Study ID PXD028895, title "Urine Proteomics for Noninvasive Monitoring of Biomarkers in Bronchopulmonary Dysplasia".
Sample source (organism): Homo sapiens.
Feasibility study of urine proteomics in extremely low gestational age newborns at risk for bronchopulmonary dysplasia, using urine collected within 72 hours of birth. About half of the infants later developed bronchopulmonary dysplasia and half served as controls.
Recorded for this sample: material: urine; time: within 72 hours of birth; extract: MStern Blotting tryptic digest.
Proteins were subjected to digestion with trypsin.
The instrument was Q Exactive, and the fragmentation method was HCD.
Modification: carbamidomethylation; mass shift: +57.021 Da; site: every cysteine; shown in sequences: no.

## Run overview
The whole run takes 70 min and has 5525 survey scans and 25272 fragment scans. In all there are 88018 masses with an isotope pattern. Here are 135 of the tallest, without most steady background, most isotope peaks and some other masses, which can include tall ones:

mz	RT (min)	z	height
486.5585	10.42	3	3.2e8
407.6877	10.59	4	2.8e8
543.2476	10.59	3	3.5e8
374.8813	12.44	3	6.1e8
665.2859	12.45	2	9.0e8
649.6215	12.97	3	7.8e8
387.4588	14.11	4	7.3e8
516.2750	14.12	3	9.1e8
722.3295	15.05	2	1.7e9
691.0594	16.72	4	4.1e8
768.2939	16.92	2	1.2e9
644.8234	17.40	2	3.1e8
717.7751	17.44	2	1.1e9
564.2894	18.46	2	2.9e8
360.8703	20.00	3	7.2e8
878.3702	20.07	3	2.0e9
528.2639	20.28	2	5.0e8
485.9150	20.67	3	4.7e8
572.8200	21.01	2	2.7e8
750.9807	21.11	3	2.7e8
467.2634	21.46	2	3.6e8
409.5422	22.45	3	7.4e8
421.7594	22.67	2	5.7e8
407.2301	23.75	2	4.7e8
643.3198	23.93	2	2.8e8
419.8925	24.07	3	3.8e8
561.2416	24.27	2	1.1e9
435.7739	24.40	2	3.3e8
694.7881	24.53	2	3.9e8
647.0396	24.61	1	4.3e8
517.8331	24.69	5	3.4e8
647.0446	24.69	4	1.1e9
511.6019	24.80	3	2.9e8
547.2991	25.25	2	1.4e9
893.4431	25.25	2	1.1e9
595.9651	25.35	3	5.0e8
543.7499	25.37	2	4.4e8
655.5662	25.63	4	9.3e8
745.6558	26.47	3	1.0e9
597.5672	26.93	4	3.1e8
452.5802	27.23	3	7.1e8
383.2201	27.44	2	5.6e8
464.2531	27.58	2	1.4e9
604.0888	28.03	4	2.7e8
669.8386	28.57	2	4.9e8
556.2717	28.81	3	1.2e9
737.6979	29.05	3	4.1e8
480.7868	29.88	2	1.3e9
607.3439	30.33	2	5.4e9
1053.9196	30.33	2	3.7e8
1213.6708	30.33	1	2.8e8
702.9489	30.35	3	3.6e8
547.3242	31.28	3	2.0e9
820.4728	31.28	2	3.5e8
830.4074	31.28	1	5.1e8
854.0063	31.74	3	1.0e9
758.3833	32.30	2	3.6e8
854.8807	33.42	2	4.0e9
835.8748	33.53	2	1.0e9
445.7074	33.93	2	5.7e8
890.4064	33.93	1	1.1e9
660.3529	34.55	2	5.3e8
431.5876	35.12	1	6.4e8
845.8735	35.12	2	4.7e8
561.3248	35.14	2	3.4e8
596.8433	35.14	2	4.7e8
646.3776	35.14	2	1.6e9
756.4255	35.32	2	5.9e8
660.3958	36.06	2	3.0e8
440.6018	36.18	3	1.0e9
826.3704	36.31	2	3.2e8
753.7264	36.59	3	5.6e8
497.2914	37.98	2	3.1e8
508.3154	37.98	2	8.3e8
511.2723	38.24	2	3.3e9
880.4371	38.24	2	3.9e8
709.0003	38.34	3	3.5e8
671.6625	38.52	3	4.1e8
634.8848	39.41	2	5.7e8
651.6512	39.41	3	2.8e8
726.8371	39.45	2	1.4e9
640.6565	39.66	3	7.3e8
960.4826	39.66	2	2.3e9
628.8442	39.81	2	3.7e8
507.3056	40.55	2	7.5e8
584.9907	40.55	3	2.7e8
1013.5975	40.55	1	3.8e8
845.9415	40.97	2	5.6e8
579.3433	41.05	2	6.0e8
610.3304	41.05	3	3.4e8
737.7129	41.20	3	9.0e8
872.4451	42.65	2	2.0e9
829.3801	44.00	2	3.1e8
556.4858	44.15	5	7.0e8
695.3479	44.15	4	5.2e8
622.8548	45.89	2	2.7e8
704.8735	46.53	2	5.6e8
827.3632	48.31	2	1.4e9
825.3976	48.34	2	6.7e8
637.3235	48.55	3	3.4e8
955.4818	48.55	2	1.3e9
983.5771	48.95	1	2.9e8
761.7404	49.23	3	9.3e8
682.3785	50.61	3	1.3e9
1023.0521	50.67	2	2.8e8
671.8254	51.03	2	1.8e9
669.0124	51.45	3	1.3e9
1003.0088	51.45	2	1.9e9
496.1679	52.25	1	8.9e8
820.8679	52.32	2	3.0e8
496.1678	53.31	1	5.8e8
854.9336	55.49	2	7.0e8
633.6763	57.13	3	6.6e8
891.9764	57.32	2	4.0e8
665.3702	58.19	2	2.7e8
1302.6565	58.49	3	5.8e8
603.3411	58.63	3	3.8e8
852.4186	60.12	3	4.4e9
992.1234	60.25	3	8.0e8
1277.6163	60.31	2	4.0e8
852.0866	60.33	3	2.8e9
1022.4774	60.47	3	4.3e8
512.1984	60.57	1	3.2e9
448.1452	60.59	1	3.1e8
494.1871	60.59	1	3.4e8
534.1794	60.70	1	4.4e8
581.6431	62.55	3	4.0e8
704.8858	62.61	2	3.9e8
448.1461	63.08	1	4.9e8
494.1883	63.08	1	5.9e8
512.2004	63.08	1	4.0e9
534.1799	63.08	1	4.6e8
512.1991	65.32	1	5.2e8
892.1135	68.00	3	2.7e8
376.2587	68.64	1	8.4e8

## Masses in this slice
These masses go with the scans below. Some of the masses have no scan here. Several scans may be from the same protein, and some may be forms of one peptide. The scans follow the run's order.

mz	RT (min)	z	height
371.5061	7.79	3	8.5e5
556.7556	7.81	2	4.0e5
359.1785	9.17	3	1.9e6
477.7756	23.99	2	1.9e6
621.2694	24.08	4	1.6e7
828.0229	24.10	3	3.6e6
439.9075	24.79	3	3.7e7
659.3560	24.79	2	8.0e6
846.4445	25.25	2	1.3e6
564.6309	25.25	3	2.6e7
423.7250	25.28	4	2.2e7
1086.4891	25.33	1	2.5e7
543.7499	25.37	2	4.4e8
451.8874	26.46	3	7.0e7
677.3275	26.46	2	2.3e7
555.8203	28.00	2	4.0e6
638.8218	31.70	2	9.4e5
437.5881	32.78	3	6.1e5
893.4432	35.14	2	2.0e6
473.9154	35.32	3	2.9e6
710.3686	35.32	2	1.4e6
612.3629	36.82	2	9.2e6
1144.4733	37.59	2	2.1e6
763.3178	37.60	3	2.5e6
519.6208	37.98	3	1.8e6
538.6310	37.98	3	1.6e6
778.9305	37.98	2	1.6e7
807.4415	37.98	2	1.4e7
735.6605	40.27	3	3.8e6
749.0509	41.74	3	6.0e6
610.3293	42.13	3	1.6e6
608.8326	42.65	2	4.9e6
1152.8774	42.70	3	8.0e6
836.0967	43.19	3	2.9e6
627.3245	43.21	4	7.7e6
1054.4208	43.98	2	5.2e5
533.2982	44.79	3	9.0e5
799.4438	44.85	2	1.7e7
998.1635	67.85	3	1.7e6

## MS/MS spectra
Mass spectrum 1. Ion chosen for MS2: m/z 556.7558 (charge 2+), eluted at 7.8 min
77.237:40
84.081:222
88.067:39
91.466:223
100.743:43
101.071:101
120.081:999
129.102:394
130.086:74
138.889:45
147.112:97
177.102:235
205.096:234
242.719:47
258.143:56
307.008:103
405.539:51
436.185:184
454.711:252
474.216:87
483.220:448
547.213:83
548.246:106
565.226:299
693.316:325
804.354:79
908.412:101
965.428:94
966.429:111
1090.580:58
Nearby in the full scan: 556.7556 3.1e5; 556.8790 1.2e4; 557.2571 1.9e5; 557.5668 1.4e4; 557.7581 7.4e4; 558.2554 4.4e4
Matched peaks: 147.112 [y1], 436.185 [y3], 565.226 [y4], 693.316 [y5], 908.412 [y7], 454.711 [y7^2], 965.428 [y8], 483.220 [y8^2], 205.096 [b2], 129.102 [y1-H2O], 130.086 [y1-NH3], 258.143 [y2-H2O], 547.213 [y4-H2O], 804.354 [y6-NH3], 474.216 [y8-H2O^2], 177.102 [a2], 548.246 [p-NH3^2], 84.081 [immonium K-NH3], 101.071 [immonium Q], 120.081 [immonium F], 966.429 [y8 isotope]
Candidate sequences:
- FGSQKECEK (confidence 99%)
Source protein: Collagen alpha-3(VI) chain (COL6A3, P12111)

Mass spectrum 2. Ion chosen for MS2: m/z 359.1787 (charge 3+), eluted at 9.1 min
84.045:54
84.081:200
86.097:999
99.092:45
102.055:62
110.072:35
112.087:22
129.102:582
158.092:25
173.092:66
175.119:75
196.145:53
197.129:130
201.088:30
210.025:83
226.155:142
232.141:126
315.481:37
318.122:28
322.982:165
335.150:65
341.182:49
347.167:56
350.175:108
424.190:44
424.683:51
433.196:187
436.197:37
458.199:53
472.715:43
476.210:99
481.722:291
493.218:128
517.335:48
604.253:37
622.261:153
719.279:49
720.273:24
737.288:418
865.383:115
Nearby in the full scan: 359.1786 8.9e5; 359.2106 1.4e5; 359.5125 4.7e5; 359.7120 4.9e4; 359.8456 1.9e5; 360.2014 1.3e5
Matched peaks: 175.119 [y1], 335.150 [y2], 436.197 [y3], 493.218 [y4], 622.261 [y5], 737.288 [y6], 865.383 [y7], 433.196 [y7^2], 481.722 [y8^2], 158.092 [y1-NH3], 318.122 [y2-NH3], 604.253 [y5-H2O], 719.279 [y6-H2O], 424.190 [y7-H2O^2], 424.683 [y7-NH3^2], 472.715 [y8-H2O^2], 226.155 [internal PK], 341.182 [internal PKD], 84.045 [immonium E-H2O], 84.081 [immonium K-NH3], 86.097 [immonium L/I], 102.055 [immonium E], 112.087 [immonium R-NH3]
Candidate sequences:
- LPKDEGTCR (confidence 99%)
Source protein: Collagen alpha-3(VI) chain (COL6A3, P12111)

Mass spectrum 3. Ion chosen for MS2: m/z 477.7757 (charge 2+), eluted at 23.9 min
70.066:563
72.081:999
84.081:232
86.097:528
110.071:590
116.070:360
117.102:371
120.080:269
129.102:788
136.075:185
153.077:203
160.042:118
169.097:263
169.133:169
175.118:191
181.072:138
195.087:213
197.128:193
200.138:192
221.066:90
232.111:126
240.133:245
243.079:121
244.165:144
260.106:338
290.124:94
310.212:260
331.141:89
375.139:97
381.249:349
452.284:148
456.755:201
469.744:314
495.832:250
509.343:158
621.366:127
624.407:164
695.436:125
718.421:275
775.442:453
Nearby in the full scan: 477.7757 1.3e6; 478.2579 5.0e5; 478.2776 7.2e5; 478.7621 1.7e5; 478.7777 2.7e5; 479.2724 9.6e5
Matched peaks: 116.070 [y1], 244.165 [y2], 624.407 [y6], 695.436 [y7], 260.106 [b2], 331.141 [b3], 232.111 [a2], 310.212 [internal PVL], 381.249 [internal APVL], 509.343 [internal PVLAK], 70.066 [immonium P], 72.081 [immonium V], 84.081 [immonium K-NH3], 86.097 [immonium L/I]
Candidate sequences:
- VCAPVLAKP (confidence 45%)
Source protein: Collagen alpha-3(VI) chain (COL6A3, P12111), if the peptide is right

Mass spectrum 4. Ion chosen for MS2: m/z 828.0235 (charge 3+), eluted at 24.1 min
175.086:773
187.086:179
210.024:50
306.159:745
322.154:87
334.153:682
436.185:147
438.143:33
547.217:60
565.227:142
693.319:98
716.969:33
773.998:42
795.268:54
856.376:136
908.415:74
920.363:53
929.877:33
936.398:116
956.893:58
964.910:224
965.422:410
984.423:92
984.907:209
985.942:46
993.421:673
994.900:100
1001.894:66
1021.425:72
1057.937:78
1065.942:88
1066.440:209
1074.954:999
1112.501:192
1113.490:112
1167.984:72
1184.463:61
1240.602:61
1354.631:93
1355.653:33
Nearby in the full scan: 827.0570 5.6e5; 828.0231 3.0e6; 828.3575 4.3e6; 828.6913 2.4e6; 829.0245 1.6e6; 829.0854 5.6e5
Compared with scan 1, this peptide measures about 1369.55 Da heavier. Recurring here: that scan's y3, y4, y5, y7 and y8. Shifted by that mass, divided by the ion's charge: that scan's y8^2 to 1167.984 (y20^2 here).
Matched peaks: 436.185 [y3], 565.227 [y4], 693.319 [y5], 908.415 [y7], 965.422 [y8], 1112.501 [y9], 1240.602 [y10], 1354.631 [y11], 856.376 [y15^2], 936.398 [y16^2], 964.910 [y17^2], 993.421 [y18^2], 1074.954 [y19^2], 716.969 [y19^3], 1167.984 [y20^2], 334.153 [b2], 547.217 [y4-H2O], 984.423 [y18-H2O^2], 984.907 [y18-NH3^2], 1065.942 [y19-H2O^2], 1066.440 [y19-NH3^2], 306.159 [a2], 438.143 [internal YGGC]
Candidate sequences:
- FWYGGCGGNENKFGSQKECEK (confidence 99%)
Source protein: Collagen alpha-3(VI) chain (COL6A3, P12111)

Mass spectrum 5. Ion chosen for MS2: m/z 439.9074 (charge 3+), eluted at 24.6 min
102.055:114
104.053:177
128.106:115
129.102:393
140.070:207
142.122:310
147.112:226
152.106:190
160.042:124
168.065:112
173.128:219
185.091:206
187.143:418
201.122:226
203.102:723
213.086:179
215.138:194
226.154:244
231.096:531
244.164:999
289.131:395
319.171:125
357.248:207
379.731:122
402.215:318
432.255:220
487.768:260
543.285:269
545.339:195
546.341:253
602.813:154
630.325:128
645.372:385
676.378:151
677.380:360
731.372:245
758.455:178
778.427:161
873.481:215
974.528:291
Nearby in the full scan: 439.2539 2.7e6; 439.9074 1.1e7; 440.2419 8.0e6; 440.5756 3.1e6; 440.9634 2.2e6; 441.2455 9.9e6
Matched peaks: 147.112 [y1], 244.164 [y2], 357.248 [y3], 645.372 [y5], 758.455 [y6], 379.731 [y6^2], 873.481 [y7], 974.528 [y8], 487.768 [y8^2], 602.813 [y10^2], 215.138 [b2], 129.102 [y1-H2O], 226.154 [y2-H2O], 543.285 [y9-H2O^2], 187.143 [a2], 402.215 [internal ICK], 102.055 [immonium E]
Candidate sequences:
- LTETDICKLPK (confidence 99%)
Source protein: Collagen alpha-3(VI) chain (COL6A3, P12111)

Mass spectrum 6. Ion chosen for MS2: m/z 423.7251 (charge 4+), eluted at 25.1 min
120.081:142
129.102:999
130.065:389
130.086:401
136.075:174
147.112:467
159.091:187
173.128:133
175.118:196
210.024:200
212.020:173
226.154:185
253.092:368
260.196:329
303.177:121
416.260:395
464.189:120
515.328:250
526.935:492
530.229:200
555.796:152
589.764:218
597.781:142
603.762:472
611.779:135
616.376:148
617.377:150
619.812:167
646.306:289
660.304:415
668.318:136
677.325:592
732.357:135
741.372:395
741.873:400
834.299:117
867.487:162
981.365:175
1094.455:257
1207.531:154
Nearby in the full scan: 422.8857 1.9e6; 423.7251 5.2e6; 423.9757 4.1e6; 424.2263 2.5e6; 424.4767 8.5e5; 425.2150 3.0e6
Matched peaks: 147.112 [y1], 260.196 [y2], 619.812 [y10^2], 677.325 [y11^2], 526.935 [y13^3], 741.372 [b7], 660.304 [b11^2], 129.102 [y1-H2O], 130.086 [y1-NH3], 668.318 [y11-H2O^2], 120.081 [immonium F]
Candidate sequences:
- LPKDEGTCRDFILK (confidence 99%)
Source protein: Collagen alpha-3(VI) chain (COL6A3, P12111)

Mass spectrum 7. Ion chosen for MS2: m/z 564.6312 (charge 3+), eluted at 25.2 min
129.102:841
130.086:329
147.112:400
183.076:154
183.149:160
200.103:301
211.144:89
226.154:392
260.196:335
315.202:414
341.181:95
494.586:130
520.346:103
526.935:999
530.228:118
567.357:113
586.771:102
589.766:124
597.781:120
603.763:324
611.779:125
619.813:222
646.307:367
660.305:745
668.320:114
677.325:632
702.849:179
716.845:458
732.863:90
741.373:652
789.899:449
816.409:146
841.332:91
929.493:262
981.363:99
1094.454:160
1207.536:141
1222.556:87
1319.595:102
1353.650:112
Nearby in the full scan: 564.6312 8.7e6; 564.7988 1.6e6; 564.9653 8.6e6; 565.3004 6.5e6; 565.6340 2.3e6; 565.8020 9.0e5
The same neutral mass as scan 6, in a different charge state and at about the same time. Recurring here: scan 6's b7, b11^2, y1, y2, y10^2, y11^2 and y13^3.
Matched peaks: 147.112 [y1], 260.196 [y2], 520.346 [y4], 619.813 [y10^2], 1353.650 [y11], 677.325 [y11^2], 494.586 [y12^3], 789.899 [y13^2], 526.935 [y13^3], 211.144 [b2], 741.373 [b7], 586.771 [b10^2], 1319.595 [b11], 660.305 [b11^2], 716.845 [b12^2], 129.102 [y1-H2O], 130.086 [y1-NH3], 668.320 [y11-H2O^2], 732.863 [y12-NH3^2], 183.149 [a2], 226.154 [internal PK], 341.181 [internal PKD]
Candidate sequences:
- LPKDEGTCRDFILK (confidence 99%)
Source protein: Collagen alpha-3(VI) chain (COL6A3, P12111)

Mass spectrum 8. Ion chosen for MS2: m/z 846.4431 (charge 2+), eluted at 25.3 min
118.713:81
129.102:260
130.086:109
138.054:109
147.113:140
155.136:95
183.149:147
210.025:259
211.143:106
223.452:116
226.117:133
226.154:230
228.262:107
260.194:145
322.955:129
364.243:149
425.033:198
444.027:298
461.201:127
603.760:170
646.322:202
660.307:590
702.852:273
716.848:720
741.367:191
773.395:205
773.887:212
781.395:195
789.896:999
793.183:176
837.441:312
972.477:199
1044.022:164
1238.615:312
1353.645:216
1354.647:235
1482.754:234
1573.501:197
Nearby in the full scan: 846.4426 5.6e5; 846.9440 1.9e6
The same neutral mass as scan 7, at another charge and at about the same time. The peaks in common include scan 7's b2, b7, b11^2, b12^2, y1, y2, y11 and y13^2.
Matched peaks: 147.113 [y1], 260.194 [y2], 1238.615 [y10], 1353.645 [y11], 789.896 [y13^2], 211.143 [b2], 741.367 [b7], 660.307 [b11^2], 716.848 [b12^2], 773.395 [b13^2], 129.102 [y1-H2O], 130.086 [y1-NH3], 781.395 [y13-NH3^2], 183.149 [a2], 837.441 [p-H2O^2], 226.154 [internal PK], 1354.647 [y11 isotope]
Candidate sequences:
- LPKDEGTCRDFILK (confidence 99%)
Source protein: Collagen alpha-3(VI) chain (COL6A3, P12111)

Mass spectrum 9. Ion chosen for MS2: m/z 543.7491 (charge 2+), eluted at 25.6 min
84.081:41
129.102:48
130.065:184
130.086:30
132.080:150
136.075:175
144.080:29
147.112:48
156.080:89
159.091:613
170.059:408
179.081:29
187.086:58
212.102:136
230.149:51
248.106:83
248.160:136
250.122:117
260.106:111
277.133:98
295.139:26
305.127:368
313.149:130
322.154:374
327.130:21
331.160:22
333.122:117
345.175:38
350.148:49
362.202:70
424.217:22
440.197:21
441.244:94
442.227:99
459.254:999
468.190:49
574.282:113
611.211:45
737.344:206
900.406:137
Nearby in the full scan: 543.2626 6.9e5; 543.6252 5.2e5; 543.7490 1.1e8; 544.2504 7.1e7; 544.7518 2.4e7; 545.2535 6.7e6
Matched peaks: 147.112 [y1], 248.160 [y2], 362.202 [y3], 459.254 [y4], 574.282 [y5], 737.344 [y6], 900.406 [y7], 350.148 [b2], 129.102 [y1-H2O], 130.086 [y1-NH3], 230.149 [y2-H2O], 345.175 [y3-NH3], 441.244 [y4-H2O], 442.227 [y4-NH3], 322.154 [a2], 212.102 [internal PN], 295.139 [internal PNT-H2O], 313.149 [internal PNT], 327.130 [internal DPN], 84.081 [immonium K-NH3], 136.075 [immonium Y], 159.091 [immonium W]
Candidate sequences:
- WYYDPNTK (confidence 99%)
Source protein: Collagen alpha-3(VI) chain (COL6A3, P12111)

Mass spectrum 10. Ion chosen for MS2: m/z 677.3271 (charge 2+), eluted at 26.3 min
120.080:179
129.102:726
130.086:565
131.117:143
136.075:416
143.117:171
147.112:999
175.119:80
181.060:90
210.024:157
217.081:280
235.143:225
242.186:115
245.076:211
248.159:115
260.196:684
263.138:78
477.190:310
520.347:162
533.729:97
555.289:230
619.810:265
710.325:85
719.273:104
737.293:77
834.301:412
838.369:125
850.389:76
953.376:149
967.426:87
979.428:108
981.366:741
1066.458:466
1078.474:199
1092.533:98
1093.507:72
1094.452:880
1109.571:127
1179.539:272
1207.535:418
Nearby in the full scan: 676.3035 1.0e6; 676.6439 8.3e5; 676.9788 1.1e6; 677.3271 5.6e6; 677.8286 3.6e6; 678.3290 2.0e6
Relative to scan 6, the neutral mass is about 338.23 Da lighter. The peaks in common include scan 6's y1, y2 and y10^2.
Matched peaks: 147.112 [y1], 260.196 [y2], 520.347 [y4], 1109.571 [y9], 555.289 [y9^2], 619.810 [y10^2], 245.076 [b2], 719.273 [b6], 834.301 [b7], 981.366 [b8], 1094.452 [b9], 1207.535 [b10], 129.102 [y1-H2O], 130.086 [y1-NH3], 242.186 [y2-H2O], 217.081 [a2], 953.376 [a8], 1066.458 [a9], 1179.539 [a10], 120.080 [immonium F]
Candidate sequences:
- DEGTCRDFILK (confidence 98%)
Source protein: Collagen alpha-3(VI) chain (COL6A3, P12111)

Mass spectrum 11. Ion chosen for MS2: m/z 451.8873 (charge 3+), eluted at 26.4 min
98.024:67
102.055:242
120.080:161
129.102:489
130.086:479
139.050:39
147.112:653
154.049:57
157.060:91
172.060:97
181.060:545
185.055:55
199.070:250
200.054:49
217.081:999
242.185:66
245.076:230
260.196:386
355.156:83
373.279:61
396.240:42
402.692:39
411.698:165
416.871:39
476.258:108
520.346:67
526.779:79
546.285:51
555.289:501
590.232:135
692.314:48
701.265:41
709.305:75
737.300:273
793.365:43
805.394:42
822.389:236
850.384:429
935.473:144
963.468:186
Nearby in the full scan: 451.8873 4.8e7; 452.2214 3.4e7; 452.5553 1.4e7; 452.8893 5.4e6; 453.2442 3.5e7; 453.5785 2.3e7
Same neutral mass as scan 10, in a different charge state and at about the same time. Shared peaks include that scan's b2, y1, y2, y4 and y9^2.
Matched peaks: 147.112 [y1], 260.196 [y2], 373.279 [y3], 520.346 [y4], 396.240 [y6^2], 476.258 [y7^2], 526.779 [y8^2], 555.289 [y9^2], 245.076 [b2], 129.102 [y1-H2O], 130.086 [y1-NH3], 242.185 [y2-H2O], 546.285 [y9-H2O^2], 701.265 [b6-H2O], 217.081 [a2], 102.055 [immonium E], 120.080 [immonium F]
Candidate sequences:
- DEGTCRDFILK (confidence 99%)
Source protein: Collagen alpha-3(VI) chain (COL6A3, P12111)

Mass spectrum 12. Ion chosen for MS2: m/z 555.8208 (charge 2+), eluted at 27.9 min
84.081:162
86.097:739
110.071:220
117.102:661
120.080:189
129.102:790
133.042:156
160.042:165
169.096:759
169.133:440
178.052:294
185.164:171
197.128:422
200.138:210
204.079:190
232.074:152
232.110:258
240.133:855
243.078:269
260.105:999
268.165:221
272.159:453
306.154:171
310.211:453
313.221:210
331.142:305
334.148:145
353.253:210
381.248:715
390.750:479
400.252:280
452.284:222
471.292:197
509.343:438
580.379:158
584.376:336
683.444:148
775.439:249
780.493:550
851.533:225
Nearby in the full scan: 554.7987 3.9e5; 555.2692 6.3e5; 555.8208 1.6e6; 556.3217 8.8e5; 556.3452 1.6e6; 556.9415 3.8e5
Matched peaks: 272.159 [y3], 400.252 [y4], 471.292 [y5], 584.376 [y6], 683.444 [y7], 780.493 [y8], 390.750 [y8^2], 851.533 [y9], 260.105 [b2], 331.142 [b3], 232.110 [a2], 268.165 [internal APV], 310.211 [internal PVL], 313.221 [internal LAK], 381.248 [internal APVL], 509.343 [internal PVLAK], 84.081 [immonium K-NH3], 86.097 [immonium L/I], 133.042 [immonium C(cam)]
Candidate sequences:
- VCAPVLAKPGV (confidence 99%)
Source protein: Collagen alpha-3(VI) chain (COL6A3, P12111)

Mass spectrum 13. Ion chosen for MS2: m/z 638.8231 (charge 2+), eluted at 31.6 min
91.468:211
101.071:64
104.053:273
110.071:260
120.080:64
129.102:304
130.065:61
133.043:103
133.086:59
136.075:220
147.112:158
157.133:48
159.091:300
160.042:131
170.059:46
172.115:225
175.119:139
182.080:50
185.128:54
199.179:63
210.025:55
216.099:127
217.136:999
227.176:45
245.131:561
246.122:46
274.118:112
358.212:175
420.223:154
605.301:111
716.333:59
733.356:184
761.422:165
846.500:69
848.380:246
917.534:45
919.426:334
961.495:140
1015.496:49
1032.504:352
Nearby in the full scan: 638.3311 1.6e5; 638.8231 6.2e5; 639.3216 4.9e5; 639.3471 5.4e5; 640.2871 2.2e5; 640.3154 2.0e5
Matched peaks: 147.112 [y1], 420.223 [y3], 605.301 [y5], 733.356 [y6], 848.380 [y7], 919.426 [y8], 1032.504 [y9], 245.131 [b2], 358.212 [b3], 129.102 [y1-H2O], 716.333 [y6-NH3], 217.136 [a2], 157.133 [internal LA-CO], 185.128 [internal LA], 199.179 [internal LL-CO], 227.176 [internal LL], 246.122 [internal SW-CO], 274.118 [internal SW], 101.071 [immonium Q], 104.053 [immonium M], 159.091 [immonium W]
Candidate sequences:
- MLLADQGQSWK (confidence 99%)
Source protein: Glutathione S-transferase P (GSTP1, P09211)

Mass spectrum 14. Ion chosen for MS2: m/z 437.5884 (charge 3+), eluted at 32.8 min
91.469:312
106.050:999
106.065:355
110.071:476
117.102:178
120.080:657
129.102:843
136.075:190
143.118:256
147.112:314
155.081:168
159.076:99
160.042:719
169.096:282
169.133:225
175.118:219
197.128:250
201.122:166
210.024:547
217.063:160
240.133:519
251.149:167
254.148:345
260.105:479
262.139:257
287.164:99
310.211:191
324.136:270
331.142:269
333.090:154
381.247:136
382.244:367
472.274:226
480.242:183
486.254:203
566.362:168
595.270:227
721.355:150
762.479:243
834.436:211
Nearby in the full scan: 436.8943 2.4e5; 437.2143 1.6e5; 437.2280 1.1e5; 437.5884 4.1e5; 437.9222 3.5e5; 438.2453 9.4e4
Compared with scan 12, this peptide measures about 200.12 Da heavier. Shared peaks include that scan's b2 and b3. Shifted by that mass: that scan's y3 to 472.274 (y5 here).
Matched peaks: 106.050 [y1], 472.274 [y5], 260.105 [b2], 331.142 [b3], 201.122 [y2-H2O]
Candidate sequences:
- VCAPVLAKPGVIS (confidence 70%)
Source protein: Collagen alpha-3(VI) chain (COL6A3, P12111), if the peptide is right

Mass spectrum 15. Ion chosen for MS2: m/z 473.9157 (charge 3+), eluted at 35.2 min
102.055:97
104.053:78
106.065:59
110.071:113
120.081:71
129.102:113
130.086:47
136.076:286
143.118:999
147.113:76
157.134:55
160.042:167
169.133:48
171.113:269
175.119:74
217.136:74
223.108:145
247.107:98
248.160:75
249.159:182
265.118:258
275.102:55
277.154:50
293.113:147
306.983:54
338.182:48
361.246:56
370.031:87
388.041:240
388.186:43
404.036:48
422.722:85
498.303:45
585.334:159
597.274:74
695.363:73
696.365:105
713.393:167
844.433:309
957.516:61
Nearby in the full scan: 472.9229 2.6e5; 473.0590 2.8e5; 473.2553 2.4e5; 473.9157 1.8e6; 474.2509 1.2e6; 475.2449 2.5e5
Matched peaks: 147.113 [y1], 248.160 [y2], 361.246 [y3], 498.303 [y4], 585.334 [y5], 713.393 [y6], 844.433 [y7], 422.722 [y7^2], 957.516 [y8], 171.113 [b2], 129.102 [y1-H2O], 130.086 [y1-NH3], 696.365 [y6-NH3], 143.118 [a2], 249.159 [internal YI-CO], 265.118 [internal EY-CO], 275.102 [internal EY-H2O], 277.154 [internal YI], 293.113 [internal EY], 338.182 [internal SHL], 102.055 [immonium E], 104.053 [immonium M], 110.071 [immonium H], 136.076 [immonium Y]
Candidate sequences:
- GLEYIMQSHLTK (confidence 99%)
Source protein: Collagen alpha-3(VI) chain (COL6A3, P12111)

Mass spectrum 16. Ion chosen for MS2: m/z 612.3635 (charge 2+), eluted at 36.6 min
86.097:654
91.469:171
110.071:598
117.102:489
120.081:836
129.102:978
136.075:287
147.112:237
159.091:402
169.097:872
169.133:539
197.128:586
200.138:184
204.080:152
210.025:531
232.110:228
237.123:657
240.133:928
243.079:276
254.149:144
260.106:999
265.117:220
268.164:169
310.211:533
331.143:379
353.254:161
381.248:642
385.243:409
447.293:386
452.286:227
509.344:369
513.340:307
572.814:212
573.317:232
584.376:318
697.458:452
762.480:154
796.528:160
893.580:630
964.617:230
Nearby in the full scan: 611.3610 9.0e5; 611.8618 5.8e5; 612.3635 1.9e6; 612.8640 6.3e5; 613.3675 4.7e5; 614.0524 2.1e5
Relative to scan 12, the neutral mass is about 113.09 Da heavier. Recurring here: that scan's b2 and b3. Moved by the same mass: scan 12's y3 to 385.243 (y4 here), y4 to 513.340 (y5 here), y5 to 584.376 (y6 here), y6 to 697.458 (y7 here), y7 to 796.528 (y8 here).
Matched peaks: 385.243 [y4], 513.340 [y5], 584.376 [y6], 697.458 [y7], 796.528 [y8], 893.580 [y9], 447.293 [y9^2], 964.617 [y10], 260.106 [b2], 331.143 [b3], 232.110 [a2], 254.149 [internal PGV], 268.164 [internal APV], 310.211 [internal PVL], 381.248 [internal APVL], 509.344 [internal PVLAK], 86.097 [immonium L/I]
Candidate sequences:
- VCAPVLAKPGVI (confidence 99%)
Source protein: Collagen alpha-3(VI) chain (COL6A3, P12111)

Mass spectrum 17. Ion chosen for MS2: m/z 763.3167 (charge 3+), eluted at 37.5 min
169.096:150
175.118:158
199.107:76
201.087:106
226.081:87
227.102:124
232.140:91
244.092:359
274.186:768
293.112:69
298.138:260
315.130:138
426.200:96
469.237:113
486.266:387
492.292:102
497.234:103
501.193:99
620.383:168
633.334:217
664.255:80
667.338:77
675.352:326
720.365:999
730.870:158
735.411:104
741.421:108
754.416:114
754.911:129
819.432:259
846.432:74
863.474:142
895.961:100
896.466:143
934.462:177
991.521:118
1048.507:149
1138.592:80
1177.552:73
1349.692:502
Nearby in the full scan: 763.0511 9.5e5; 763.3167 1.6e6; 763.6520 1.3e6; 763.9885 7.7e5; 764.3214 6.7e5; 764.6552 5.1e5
Matched peaks: 175.118 [y1], 274.186 [y2], 486.266 [y4], 633.334 [y5], 720.365 [y6], 819.432 [y7], 934.462 [y8], 1048.507 [y9], 1177.552 [y10], 244.092 [b2], 315.130 [b3], 501.193 [b5], 664.255 [b6], 469.237 [y4-NH3], 226.081 [b2-H2O], 201.087 [internal AE], 293.112 [internal EY]
Candidate sequences:
- DQAGEYECSAENDVSFPDVR (confidence 99%)
Source protein: Neuronal growth regulator 1 (NEGR1, Q7Z3B1)

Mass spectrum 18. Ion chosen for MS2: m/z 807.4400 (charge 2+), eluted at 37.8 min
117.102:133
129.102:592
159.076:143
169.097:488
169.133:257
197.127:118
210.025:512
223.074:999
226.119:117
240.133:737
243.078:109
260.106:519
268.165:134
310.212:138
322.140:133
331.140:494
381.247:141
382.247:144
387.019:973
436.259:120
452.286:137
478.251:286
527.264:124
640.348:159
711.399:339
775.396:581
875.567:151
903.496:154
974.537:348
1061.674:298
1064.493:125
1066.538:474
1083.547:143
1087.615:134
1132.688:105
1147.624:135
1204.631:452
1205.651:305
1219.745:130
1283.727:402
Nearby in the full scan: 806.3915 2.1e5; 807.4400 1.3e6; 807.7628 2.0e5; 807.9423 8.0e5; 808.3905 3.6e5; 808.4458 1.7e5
Against scan 16, the neutral mass is about 390.15 Da heavier. The peaks in common include that scan's b2 and b3. Shifted by that mass: that scan's y4 to 775.396 (y8 here), y5 to 903.496 (y9 here), y6 to 974.537 (y10 here), y7 to 1087.615 (y11 here), y9 to 1283.727 (y13 here).
Matched peaks: 223.074 [y2], 322.140 [y3], 775.396 [y8], 903.496 [y9], 974.537 [y10], 1087.615 [y11], 1283.727 [y13], 260.106 [b2], 331.140 [b3], 527.264 [b5], 640.348 [b6], 711.399 [b7], 159.076 [y2-CH4SO], 1219.745 [y13-CH4SO], 268.165 [internal APV], 310.212 [internal PVL], 381.247 [internal APVL]
Candidate sequences:
- VCAPVLAKPGVISVM[Oxidation]G (confidence 98%)
Source protein: Collagen alpha-3(VI) chain (COL6A3, P12111)

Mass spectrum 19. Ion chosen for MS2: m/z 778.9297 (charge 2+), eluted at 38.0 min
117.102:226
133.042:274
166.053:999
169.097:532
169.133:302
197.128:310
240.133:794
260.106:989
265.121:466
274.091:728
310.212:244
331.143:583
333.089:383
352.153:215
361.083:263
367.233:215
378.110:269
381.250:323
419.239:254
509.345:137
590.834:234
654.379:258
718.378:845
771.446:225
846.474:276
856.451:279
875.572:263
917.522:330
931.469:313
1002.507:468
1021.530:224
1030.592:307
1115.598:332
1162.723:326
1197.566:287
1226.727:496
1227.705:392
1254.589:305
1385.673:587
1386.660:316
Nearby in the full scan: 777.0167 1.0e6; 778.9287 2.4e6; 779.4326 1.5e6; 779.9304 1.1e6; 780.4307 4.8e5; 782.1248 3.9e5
Against scan 18, this peptide measures about 57.02 Da lighter. The two peak together, so the shorter may have broken off the longer in the ion source. Shared peaks include that scan's b2 and b3. Shifted by that mass: scan 18's y2 to 166.053 (y1 here), y3 to 265.121 (y2 here), y8 to 718.378 (y7 here), y9 to 846.474 (y8 here), y11 to 1030.592 (y10 here).
Matched peaks: 166.053 [y1], 265.121 [y2], 352.153 [y3], 718.378 [y7], 846.474 [y8], 1030.592 [y10], 260.106 [b2], 331.143 [b3], 654.379 [y7-CH4SO], 1162.723 [y12-CH4SO], 310.212 [internal PVL], 367.233 [internal PGVI], 381.250 [internal APVL], 509.345 [internal PVLAK], 133.042 [immonium C(cam)]
Candidate sequences:
- VCAPVLAKPGVISVM[Oxidation] (confidence 99%)
Source protein: Collagen alpha-3(VI) chain (COL6A3, P12111)

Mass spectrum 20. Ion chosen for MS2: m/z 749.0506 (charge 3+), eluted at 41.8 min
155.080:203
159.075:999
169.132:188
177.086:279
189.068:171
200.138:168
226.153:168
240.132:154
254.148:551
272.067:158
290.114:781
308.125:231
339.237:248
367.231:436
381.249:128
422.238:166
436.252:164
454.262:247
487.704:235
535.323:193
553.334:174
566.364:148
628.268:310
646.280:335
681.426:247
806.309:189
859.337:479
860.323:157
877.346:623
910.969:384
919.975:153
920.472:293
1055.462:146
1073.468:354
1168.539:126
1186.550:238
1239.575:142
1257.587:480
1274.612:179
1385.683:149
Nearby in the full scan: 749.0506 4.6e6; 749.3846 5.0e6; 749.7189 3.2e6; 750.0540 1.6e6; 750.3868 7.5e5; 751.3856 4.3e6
Matched peaks: 177.086 [y2], 308.125 [y3], 646.280 [b5], 806.309 [b6], 877.346 [b7], 487.704 [b8^2], 1073.468 [b9], 1186.550 [b10], 1257.587 [b11], 1385.683 [b12], 919.975 [b17^2], 159.075 [y2-H2O], 290.114 [y3-H2O], 272.067 [b2-H2O], 628.268 [b5-H2O], 859.337 [b7-H2O], 860.323 [b7-NH3], 1055.462 [b9-H2O], 1168.539 [b10-H2O], 1239.575 [b11-H2O], 910.969 [b17-H2O^2], 155.080 [internal PG], 189.068 [internal MG], 200.138 [internal AK], 226.153 [internal KP], 254.148 [internal PGV], 367.231 [internal PGVI], 381.249 [internal APVL], 454.262 [internal PGVIS], 553.334 [internal PGVISV], 920.472 [b17^2 isotope]
Candidate sequences:
- ECEKVCAPVLAKPGVISVMGT (confidence 99%)
Source protein: Collagen alpha-3(VI) chain (COL6A3, P12111)

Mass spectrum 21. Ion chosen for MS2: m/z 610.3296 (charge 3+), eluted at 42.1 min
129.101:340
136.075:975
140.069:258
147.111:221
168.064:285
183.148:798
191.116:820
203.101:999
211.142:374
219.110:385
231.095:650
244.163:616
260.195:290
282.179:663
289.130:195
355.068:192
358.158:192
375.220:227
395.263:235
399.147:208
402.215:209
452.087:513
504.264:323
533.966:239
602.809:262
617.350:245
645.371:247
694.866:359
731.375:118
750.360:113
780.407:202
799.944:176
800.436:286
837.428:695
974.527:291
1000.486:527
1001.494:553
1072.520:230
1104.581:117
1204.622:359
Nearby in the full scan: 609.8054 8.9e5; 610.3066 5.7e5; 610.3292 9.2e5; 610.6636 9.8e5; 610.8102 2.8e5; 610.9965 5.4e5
Relative to scan 5, the neutral mass is about 511.27 Da heavier. The peaks in common include that scan's y1, y2, y5, y8 and y10^2.
Matched peaks: 147.111 [y1], 244.163 [y2], 645.371 [y5], 974.527 [y8], 1204.622 [y10], 602.809 [y10^2], 694.866 [y12^2], 799.944 [y14^2], 231.095 [b2], 129.101 [y1-H2O], 837.428 [b8-H2O], 203.101 [a2], 282.179 [internal PLA], 395.263 [internal PLAL], 402.215 [internal ICK]
Candidate sequences:
- TEPLALTETDICKLPK (confidence 90%)
Source protein: Collagen alpha-3(VI) chain (COL6A3, P12111)

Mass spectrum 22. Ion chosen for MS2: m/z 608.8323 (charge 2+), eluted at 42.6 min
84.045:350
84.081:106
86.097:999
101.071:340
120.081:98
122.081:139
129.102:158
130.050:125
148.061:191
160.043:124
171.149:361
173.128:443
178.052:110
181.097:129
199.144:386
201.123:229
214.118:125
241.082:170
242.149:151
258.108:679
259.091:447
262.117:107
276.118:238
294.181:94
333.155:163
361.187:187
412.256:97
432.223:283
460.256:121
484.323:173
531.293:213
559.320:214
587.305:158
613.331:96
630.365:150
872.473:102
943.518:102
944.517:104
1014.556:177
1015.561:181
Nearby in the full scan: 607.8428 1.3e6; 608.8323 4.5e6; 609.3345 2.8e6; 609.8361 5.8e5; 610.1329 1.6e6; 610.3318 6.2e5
Matched peaks: 148.061 [y1], 276.118 [y2], 587.305 [y5], 199.144 [b2], 412.256 [b4], 559.320 [b5], 630.365 [b6], 130.050 [y1-H2O], 258.108 [y2-H2O], 259.091 [y2-NH3], 613.331 [b6-NH3], 171.149 [a2], 214.118 [internal VN], 242.149 [internal IQ], 262.117 [internal NF], 333.155 [internal NFA], 361.187 [internal VNF], 432.223 [internal VNFA], 460.256 [internal VVNF], 84.045 [immonium E-H2O], 86.097 [immonium L/I], 101.071 [immonium Q], 120.081 [immonium F]
Candidate sequences:
- VVVNFAPTIQE (confidence 99%)
Source protein: Neuronal growth regulator 1 (NEGR1, Q7Z3B1)

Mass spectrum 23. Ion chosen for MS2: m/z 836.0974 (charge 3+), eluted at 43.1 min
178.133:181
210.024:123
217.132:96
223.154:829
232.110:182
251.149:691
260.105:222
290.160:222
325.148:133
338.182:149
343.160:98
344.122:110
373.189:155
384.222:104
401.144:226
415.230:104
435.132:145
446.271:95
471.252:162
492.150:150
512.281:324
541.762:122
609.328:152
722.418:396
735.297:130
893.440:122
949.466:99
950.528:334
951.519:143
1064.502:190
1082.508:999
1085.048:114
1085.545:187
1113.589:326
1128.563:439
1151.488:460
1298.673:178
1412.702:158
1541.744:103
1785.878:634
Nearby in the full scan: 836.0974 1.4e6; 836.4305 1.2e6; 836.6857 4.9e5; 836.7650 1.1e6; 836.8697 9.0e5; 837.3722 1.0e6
Matched peaks: 446.271 [y4], 609.328 [y5], 722.418 [y6], 950.528 [y8], 1113.589 [y9], 1298.673 [y11], 1412.702 [y12], 1541.744 [y13], 1785.878 [y15], 893.440 [y15^2], 1085.048 [y19^2], 1128.563 [y20^2], 251.149 [b2], 338.182 [b3], 949.466 [b17^2], 223.154 [a2], 343.160 [internal SPSA], 384.222 [internal PSAK], 1085.545 [y19^2 isotope]
Candidate sequences:
- HISPSAKPFENGQYLDIYGITR (confidence 99%)
Source protein: Neuronal growth regulator 1 (NEGR1, Q7Z3B1)

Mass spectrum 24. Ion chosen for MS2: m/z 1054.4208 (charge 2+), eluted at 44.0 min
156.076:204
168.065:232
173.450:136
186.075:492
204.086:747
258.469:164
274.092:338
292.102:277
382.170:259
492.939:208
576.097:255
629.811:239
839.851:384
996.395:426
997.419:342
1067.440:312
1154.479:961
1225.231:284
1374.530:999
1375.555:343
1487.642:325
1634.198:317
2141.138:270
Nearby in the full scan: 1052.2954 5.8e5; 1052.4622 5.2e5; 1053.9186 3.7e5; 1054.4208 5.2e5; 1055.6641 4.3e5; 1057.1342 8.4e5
Matched peaks: none
Candidate sequences: no confident match

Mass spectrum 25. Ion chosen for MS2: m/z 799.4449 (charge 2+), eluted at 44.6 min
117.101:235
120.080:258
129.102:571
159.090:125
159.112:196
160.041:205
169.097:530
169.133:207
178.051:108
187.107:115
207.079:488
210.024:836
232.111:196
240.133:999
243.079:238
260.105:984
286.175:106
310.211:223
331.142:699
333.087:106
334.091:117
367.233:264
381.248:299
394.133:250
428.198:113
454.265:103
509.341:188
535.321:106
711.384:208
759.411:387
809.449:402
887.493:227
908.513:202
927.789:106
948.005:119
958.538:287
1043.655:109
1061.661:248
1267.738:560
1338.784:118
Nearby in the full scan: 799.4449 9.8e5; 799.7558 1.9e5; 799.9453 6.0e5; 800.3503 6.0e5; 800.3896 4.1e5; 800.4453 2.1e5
Relative to scan 18, this peptide measures about 15.99 Da lighter. Shared peaks include scan 18's b2, b3 and b7. Shifted by that mass: scan 18's y2 to 207.079, y8 to 759.411, y9 to 887.493, y10 to 958.538, y13 to 1267.738.
Matched peaks: 207.079 [y2], 759.411 [y8], 887.493 [y9], 958.538 [y10], 1267.738 [y13], 1338.784 [y14], 260.105 [b2], 331.142 [b3], 428.198 [b4], 711.384 [b7], 232.111 [a2], 310.211 [internal PVL], 367.233 [internal PGVI], 381.248 [internal APVL], 454.265 [internal PGVIS], 509.341 [internal PVLAK]
Candidate sequences:
- VCAPVLAKPGVISVMG (confidence 90%)
Source protein: Collagen alpha-3(VI) chain (COL6A3, P12111)

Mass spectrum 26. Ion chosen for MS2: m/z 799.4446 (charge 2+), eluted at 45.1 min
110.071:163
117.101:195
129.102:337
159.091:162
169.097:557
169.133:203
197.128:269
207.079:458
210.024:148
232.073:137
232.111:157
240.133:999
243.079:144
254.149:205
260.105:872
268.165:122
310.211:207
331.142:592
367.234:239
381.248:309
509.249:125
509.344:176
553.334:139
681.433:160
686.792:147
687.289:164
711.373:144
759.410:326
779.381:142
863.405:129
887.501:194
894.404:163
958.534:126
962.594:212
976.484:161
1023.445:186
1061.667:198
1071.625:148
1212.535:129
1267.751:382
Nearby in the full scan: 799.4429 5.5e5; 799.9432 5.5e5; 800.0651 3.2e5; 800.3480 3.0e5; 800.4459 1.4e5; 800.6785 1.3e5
Same precursor as scan 25. Recurring here: that scan's b2, b3, b7, y2, y8, y9, y10 and y13.
Matched peaks: 207.079 [y2], 759.410 [y8], 887.501 [y9], 958.534 [y10], 1071.625 [y11], 1267.751 [y13], 260.105 [b2], 331.142 [b3], 711.373 [b7], 509.249 [b5-H2O], 232.111 [a2], 254.149 [internal PGV], 268.165 [internal APV], 310.211 [internal PVL], 367.234 [internal PGVI], 381.248 [internal APVL], 509.344 [internal PVLAK], 553.334 [internal PGVISV]
Candidate sequences:
- VCAPVLAKPGVISVMG (confidence 90%)
Source protein: Collagen alpha-3(VI) chain (COL6A3, P12111)

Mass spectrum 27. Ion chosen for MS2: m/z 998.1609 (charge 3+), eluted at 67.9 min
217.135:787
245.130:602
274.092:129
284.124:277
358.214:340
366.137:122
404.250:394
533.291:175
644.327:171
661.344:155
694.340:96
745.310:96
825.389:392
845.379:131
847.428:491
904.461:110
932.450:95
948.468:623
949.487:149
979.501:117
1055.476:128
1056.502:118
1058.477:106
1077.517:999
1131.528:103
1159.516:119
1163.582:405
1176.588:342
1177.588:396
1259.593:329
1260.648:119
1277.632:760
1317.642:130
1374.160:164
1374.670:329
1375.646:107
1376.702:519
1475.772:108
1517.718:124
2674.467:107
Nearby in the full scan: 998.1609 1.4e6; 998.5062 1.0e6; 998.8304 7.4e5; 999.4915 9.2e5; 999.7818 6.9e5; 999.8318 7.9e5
Matched peaks: 404.250 [y4], 533.291 [y5], 661.344 [y6], 847.428 [y7], 948.468 [y8], 1077.517 [y9], 1176.588 [y10], 1277.632 [y11], 1376.702 [y12], 1475.772 [y13], 1317.642 [y23^2], 1374.160 [y24^2], 245.130 [b2], 358.214 [b3], 694.340 [b12^2], 644.327 [y6-NH3], 217.135 [a2], 1177.588 [y10 isotope], 1374.670 [y24^2 isotope]
Candidate sequences:
- MLLADQGQSWKEEVVTVETWQEGSLK selected as M+1 (confidence 75%)
- MLLADQ[Deamidated]GQSWKEEVVTVETWQEGSLK (confidence 5%)
- MLLADQGQ[Deamidated]SWKEEVVTVETWQEGSLK (confidence 5%)
Source protein: Glutathione S-transferase P (GSTP1, P09211)

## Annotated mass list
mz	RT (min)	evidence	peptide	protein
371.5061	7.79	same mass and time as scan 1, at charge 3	FGSQKECEK	COL6A3
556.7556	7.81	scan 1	FGSQKECEK	COL6A3
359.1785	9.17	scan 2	LPKDEGTCR	COL6A3
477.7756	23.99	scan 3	VCAPVLAKP (only a guess)	COL6A3, if the peptide is right
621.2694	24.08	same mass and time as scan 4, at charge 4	FWYGGCGGNENKFGSQKECEK	COL6A3
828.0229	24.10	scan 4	FWYGGCGGNENKFGSQKECEK	COL6A3
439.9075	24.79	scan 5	LTETDICKLPK	COL6A3
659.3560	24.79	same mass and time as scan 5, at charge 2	LTETDICKLPK	COL6A3
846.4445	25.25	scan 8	LPKDEGTCRDFILK	COL6A3
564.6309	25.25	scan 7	LPKDEGTCRDFILK	COL6A3
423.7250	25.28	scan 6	LPKDEGTCRDFILK	COL6A3
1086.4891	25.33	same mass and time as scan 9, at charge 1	WYYDPNTK	COL6A3
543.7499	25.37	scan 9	WYYDPNTK	COL6A3
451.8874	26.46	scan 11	DEGTCRDFILK	COL6A3
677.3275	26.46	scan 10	DEGTCRDFILK	COL6A3
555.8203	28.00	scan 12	VCAPVLAKPGV	COL6A3
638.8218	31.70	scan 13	MLLADQGQSWK	GSTP1
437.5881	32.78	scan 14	VCAPVLAKPGVIS (uncertain)	COL6A3, if the peptide is right
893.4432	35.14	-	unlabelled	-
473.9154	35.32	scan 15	GLEYIMQSHLTK	COL6A3
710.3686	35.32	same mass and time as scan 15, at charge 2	GLEYIMQSHLTK	COL6A3
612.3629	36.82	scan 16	VCAPVLAKPGVI	COL6A3
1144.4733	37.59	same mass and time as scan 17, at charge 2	DQAGEYECSAENDVSFPDVR	NEGR1
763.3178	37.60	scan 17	DQAGEYECSAENDVSFPDVR	NEGR1
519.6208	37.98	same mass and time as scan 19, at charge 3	VCAPVLAKPGVISVM[Oxidation]	COL6A3
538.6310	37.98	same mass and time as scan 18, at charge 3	VCAPVLAKPGVISVM[Oxidation]G	COL6A3
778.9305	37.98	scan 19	VCAPVLAKPGVISVM[Oxidation]	COL6A3
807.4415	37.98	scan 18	VCAPVLAKPGVISVM[Oxidation]G	COL6A3
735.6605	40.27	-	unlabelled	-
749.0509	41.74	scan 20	ECEKVCAPVLAKPGVISVMGT	COL6A3
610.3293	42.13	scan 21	TEPLALTETDICKLPK	COL6A3
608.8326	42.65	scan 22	VVVNFAPTIQE	NEGR1
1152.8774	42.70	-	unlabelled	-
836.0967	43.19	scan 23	HISPSAKPFENGQYLDIYGITR	NEGR1
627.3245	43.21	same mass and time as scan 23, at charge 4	HISPSAKPFENGQYLDIYGITR	NEGR1
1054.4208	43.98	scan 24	unlabelled	-
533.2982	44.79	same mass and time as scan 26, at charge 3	VCAPVLAKPGVISVMG	COL6A3
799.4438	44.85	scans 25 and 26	VCAPVLAKPGVISVMG	COL6A3
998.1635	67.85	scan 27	MLLADQGQSWKEEVVTVETWQEGSLK selected as M+1 (modification uncertain)	GSTP1

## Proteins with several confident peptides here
- Scans 1, 2, 4, 5, 6, 7, 8, 9, 10, 11, 12, 15, 16, 18, 19, 20, 21, 25 and 26: 14 peptides of Collagen alpha-3(VI) chain (COL6A3, P12111). These scans cover residues 121-132, 3101-3135 and 3140-3177 of its 3177 residues. Scans 3 and 14 may belong here too.
- Scans 13 and 27: 2 peptides of Glutathione S-transferase P (GSTP1, P09211). These scans cover residues 20-45 of its 210 residues.
- Scans 17, 22 and 23: 3 peptides of Neuronal growth regulator 1 (NEGR1, Q7Z3B1). These scans cover residues 174-215 and 219-229 of its 354 residues.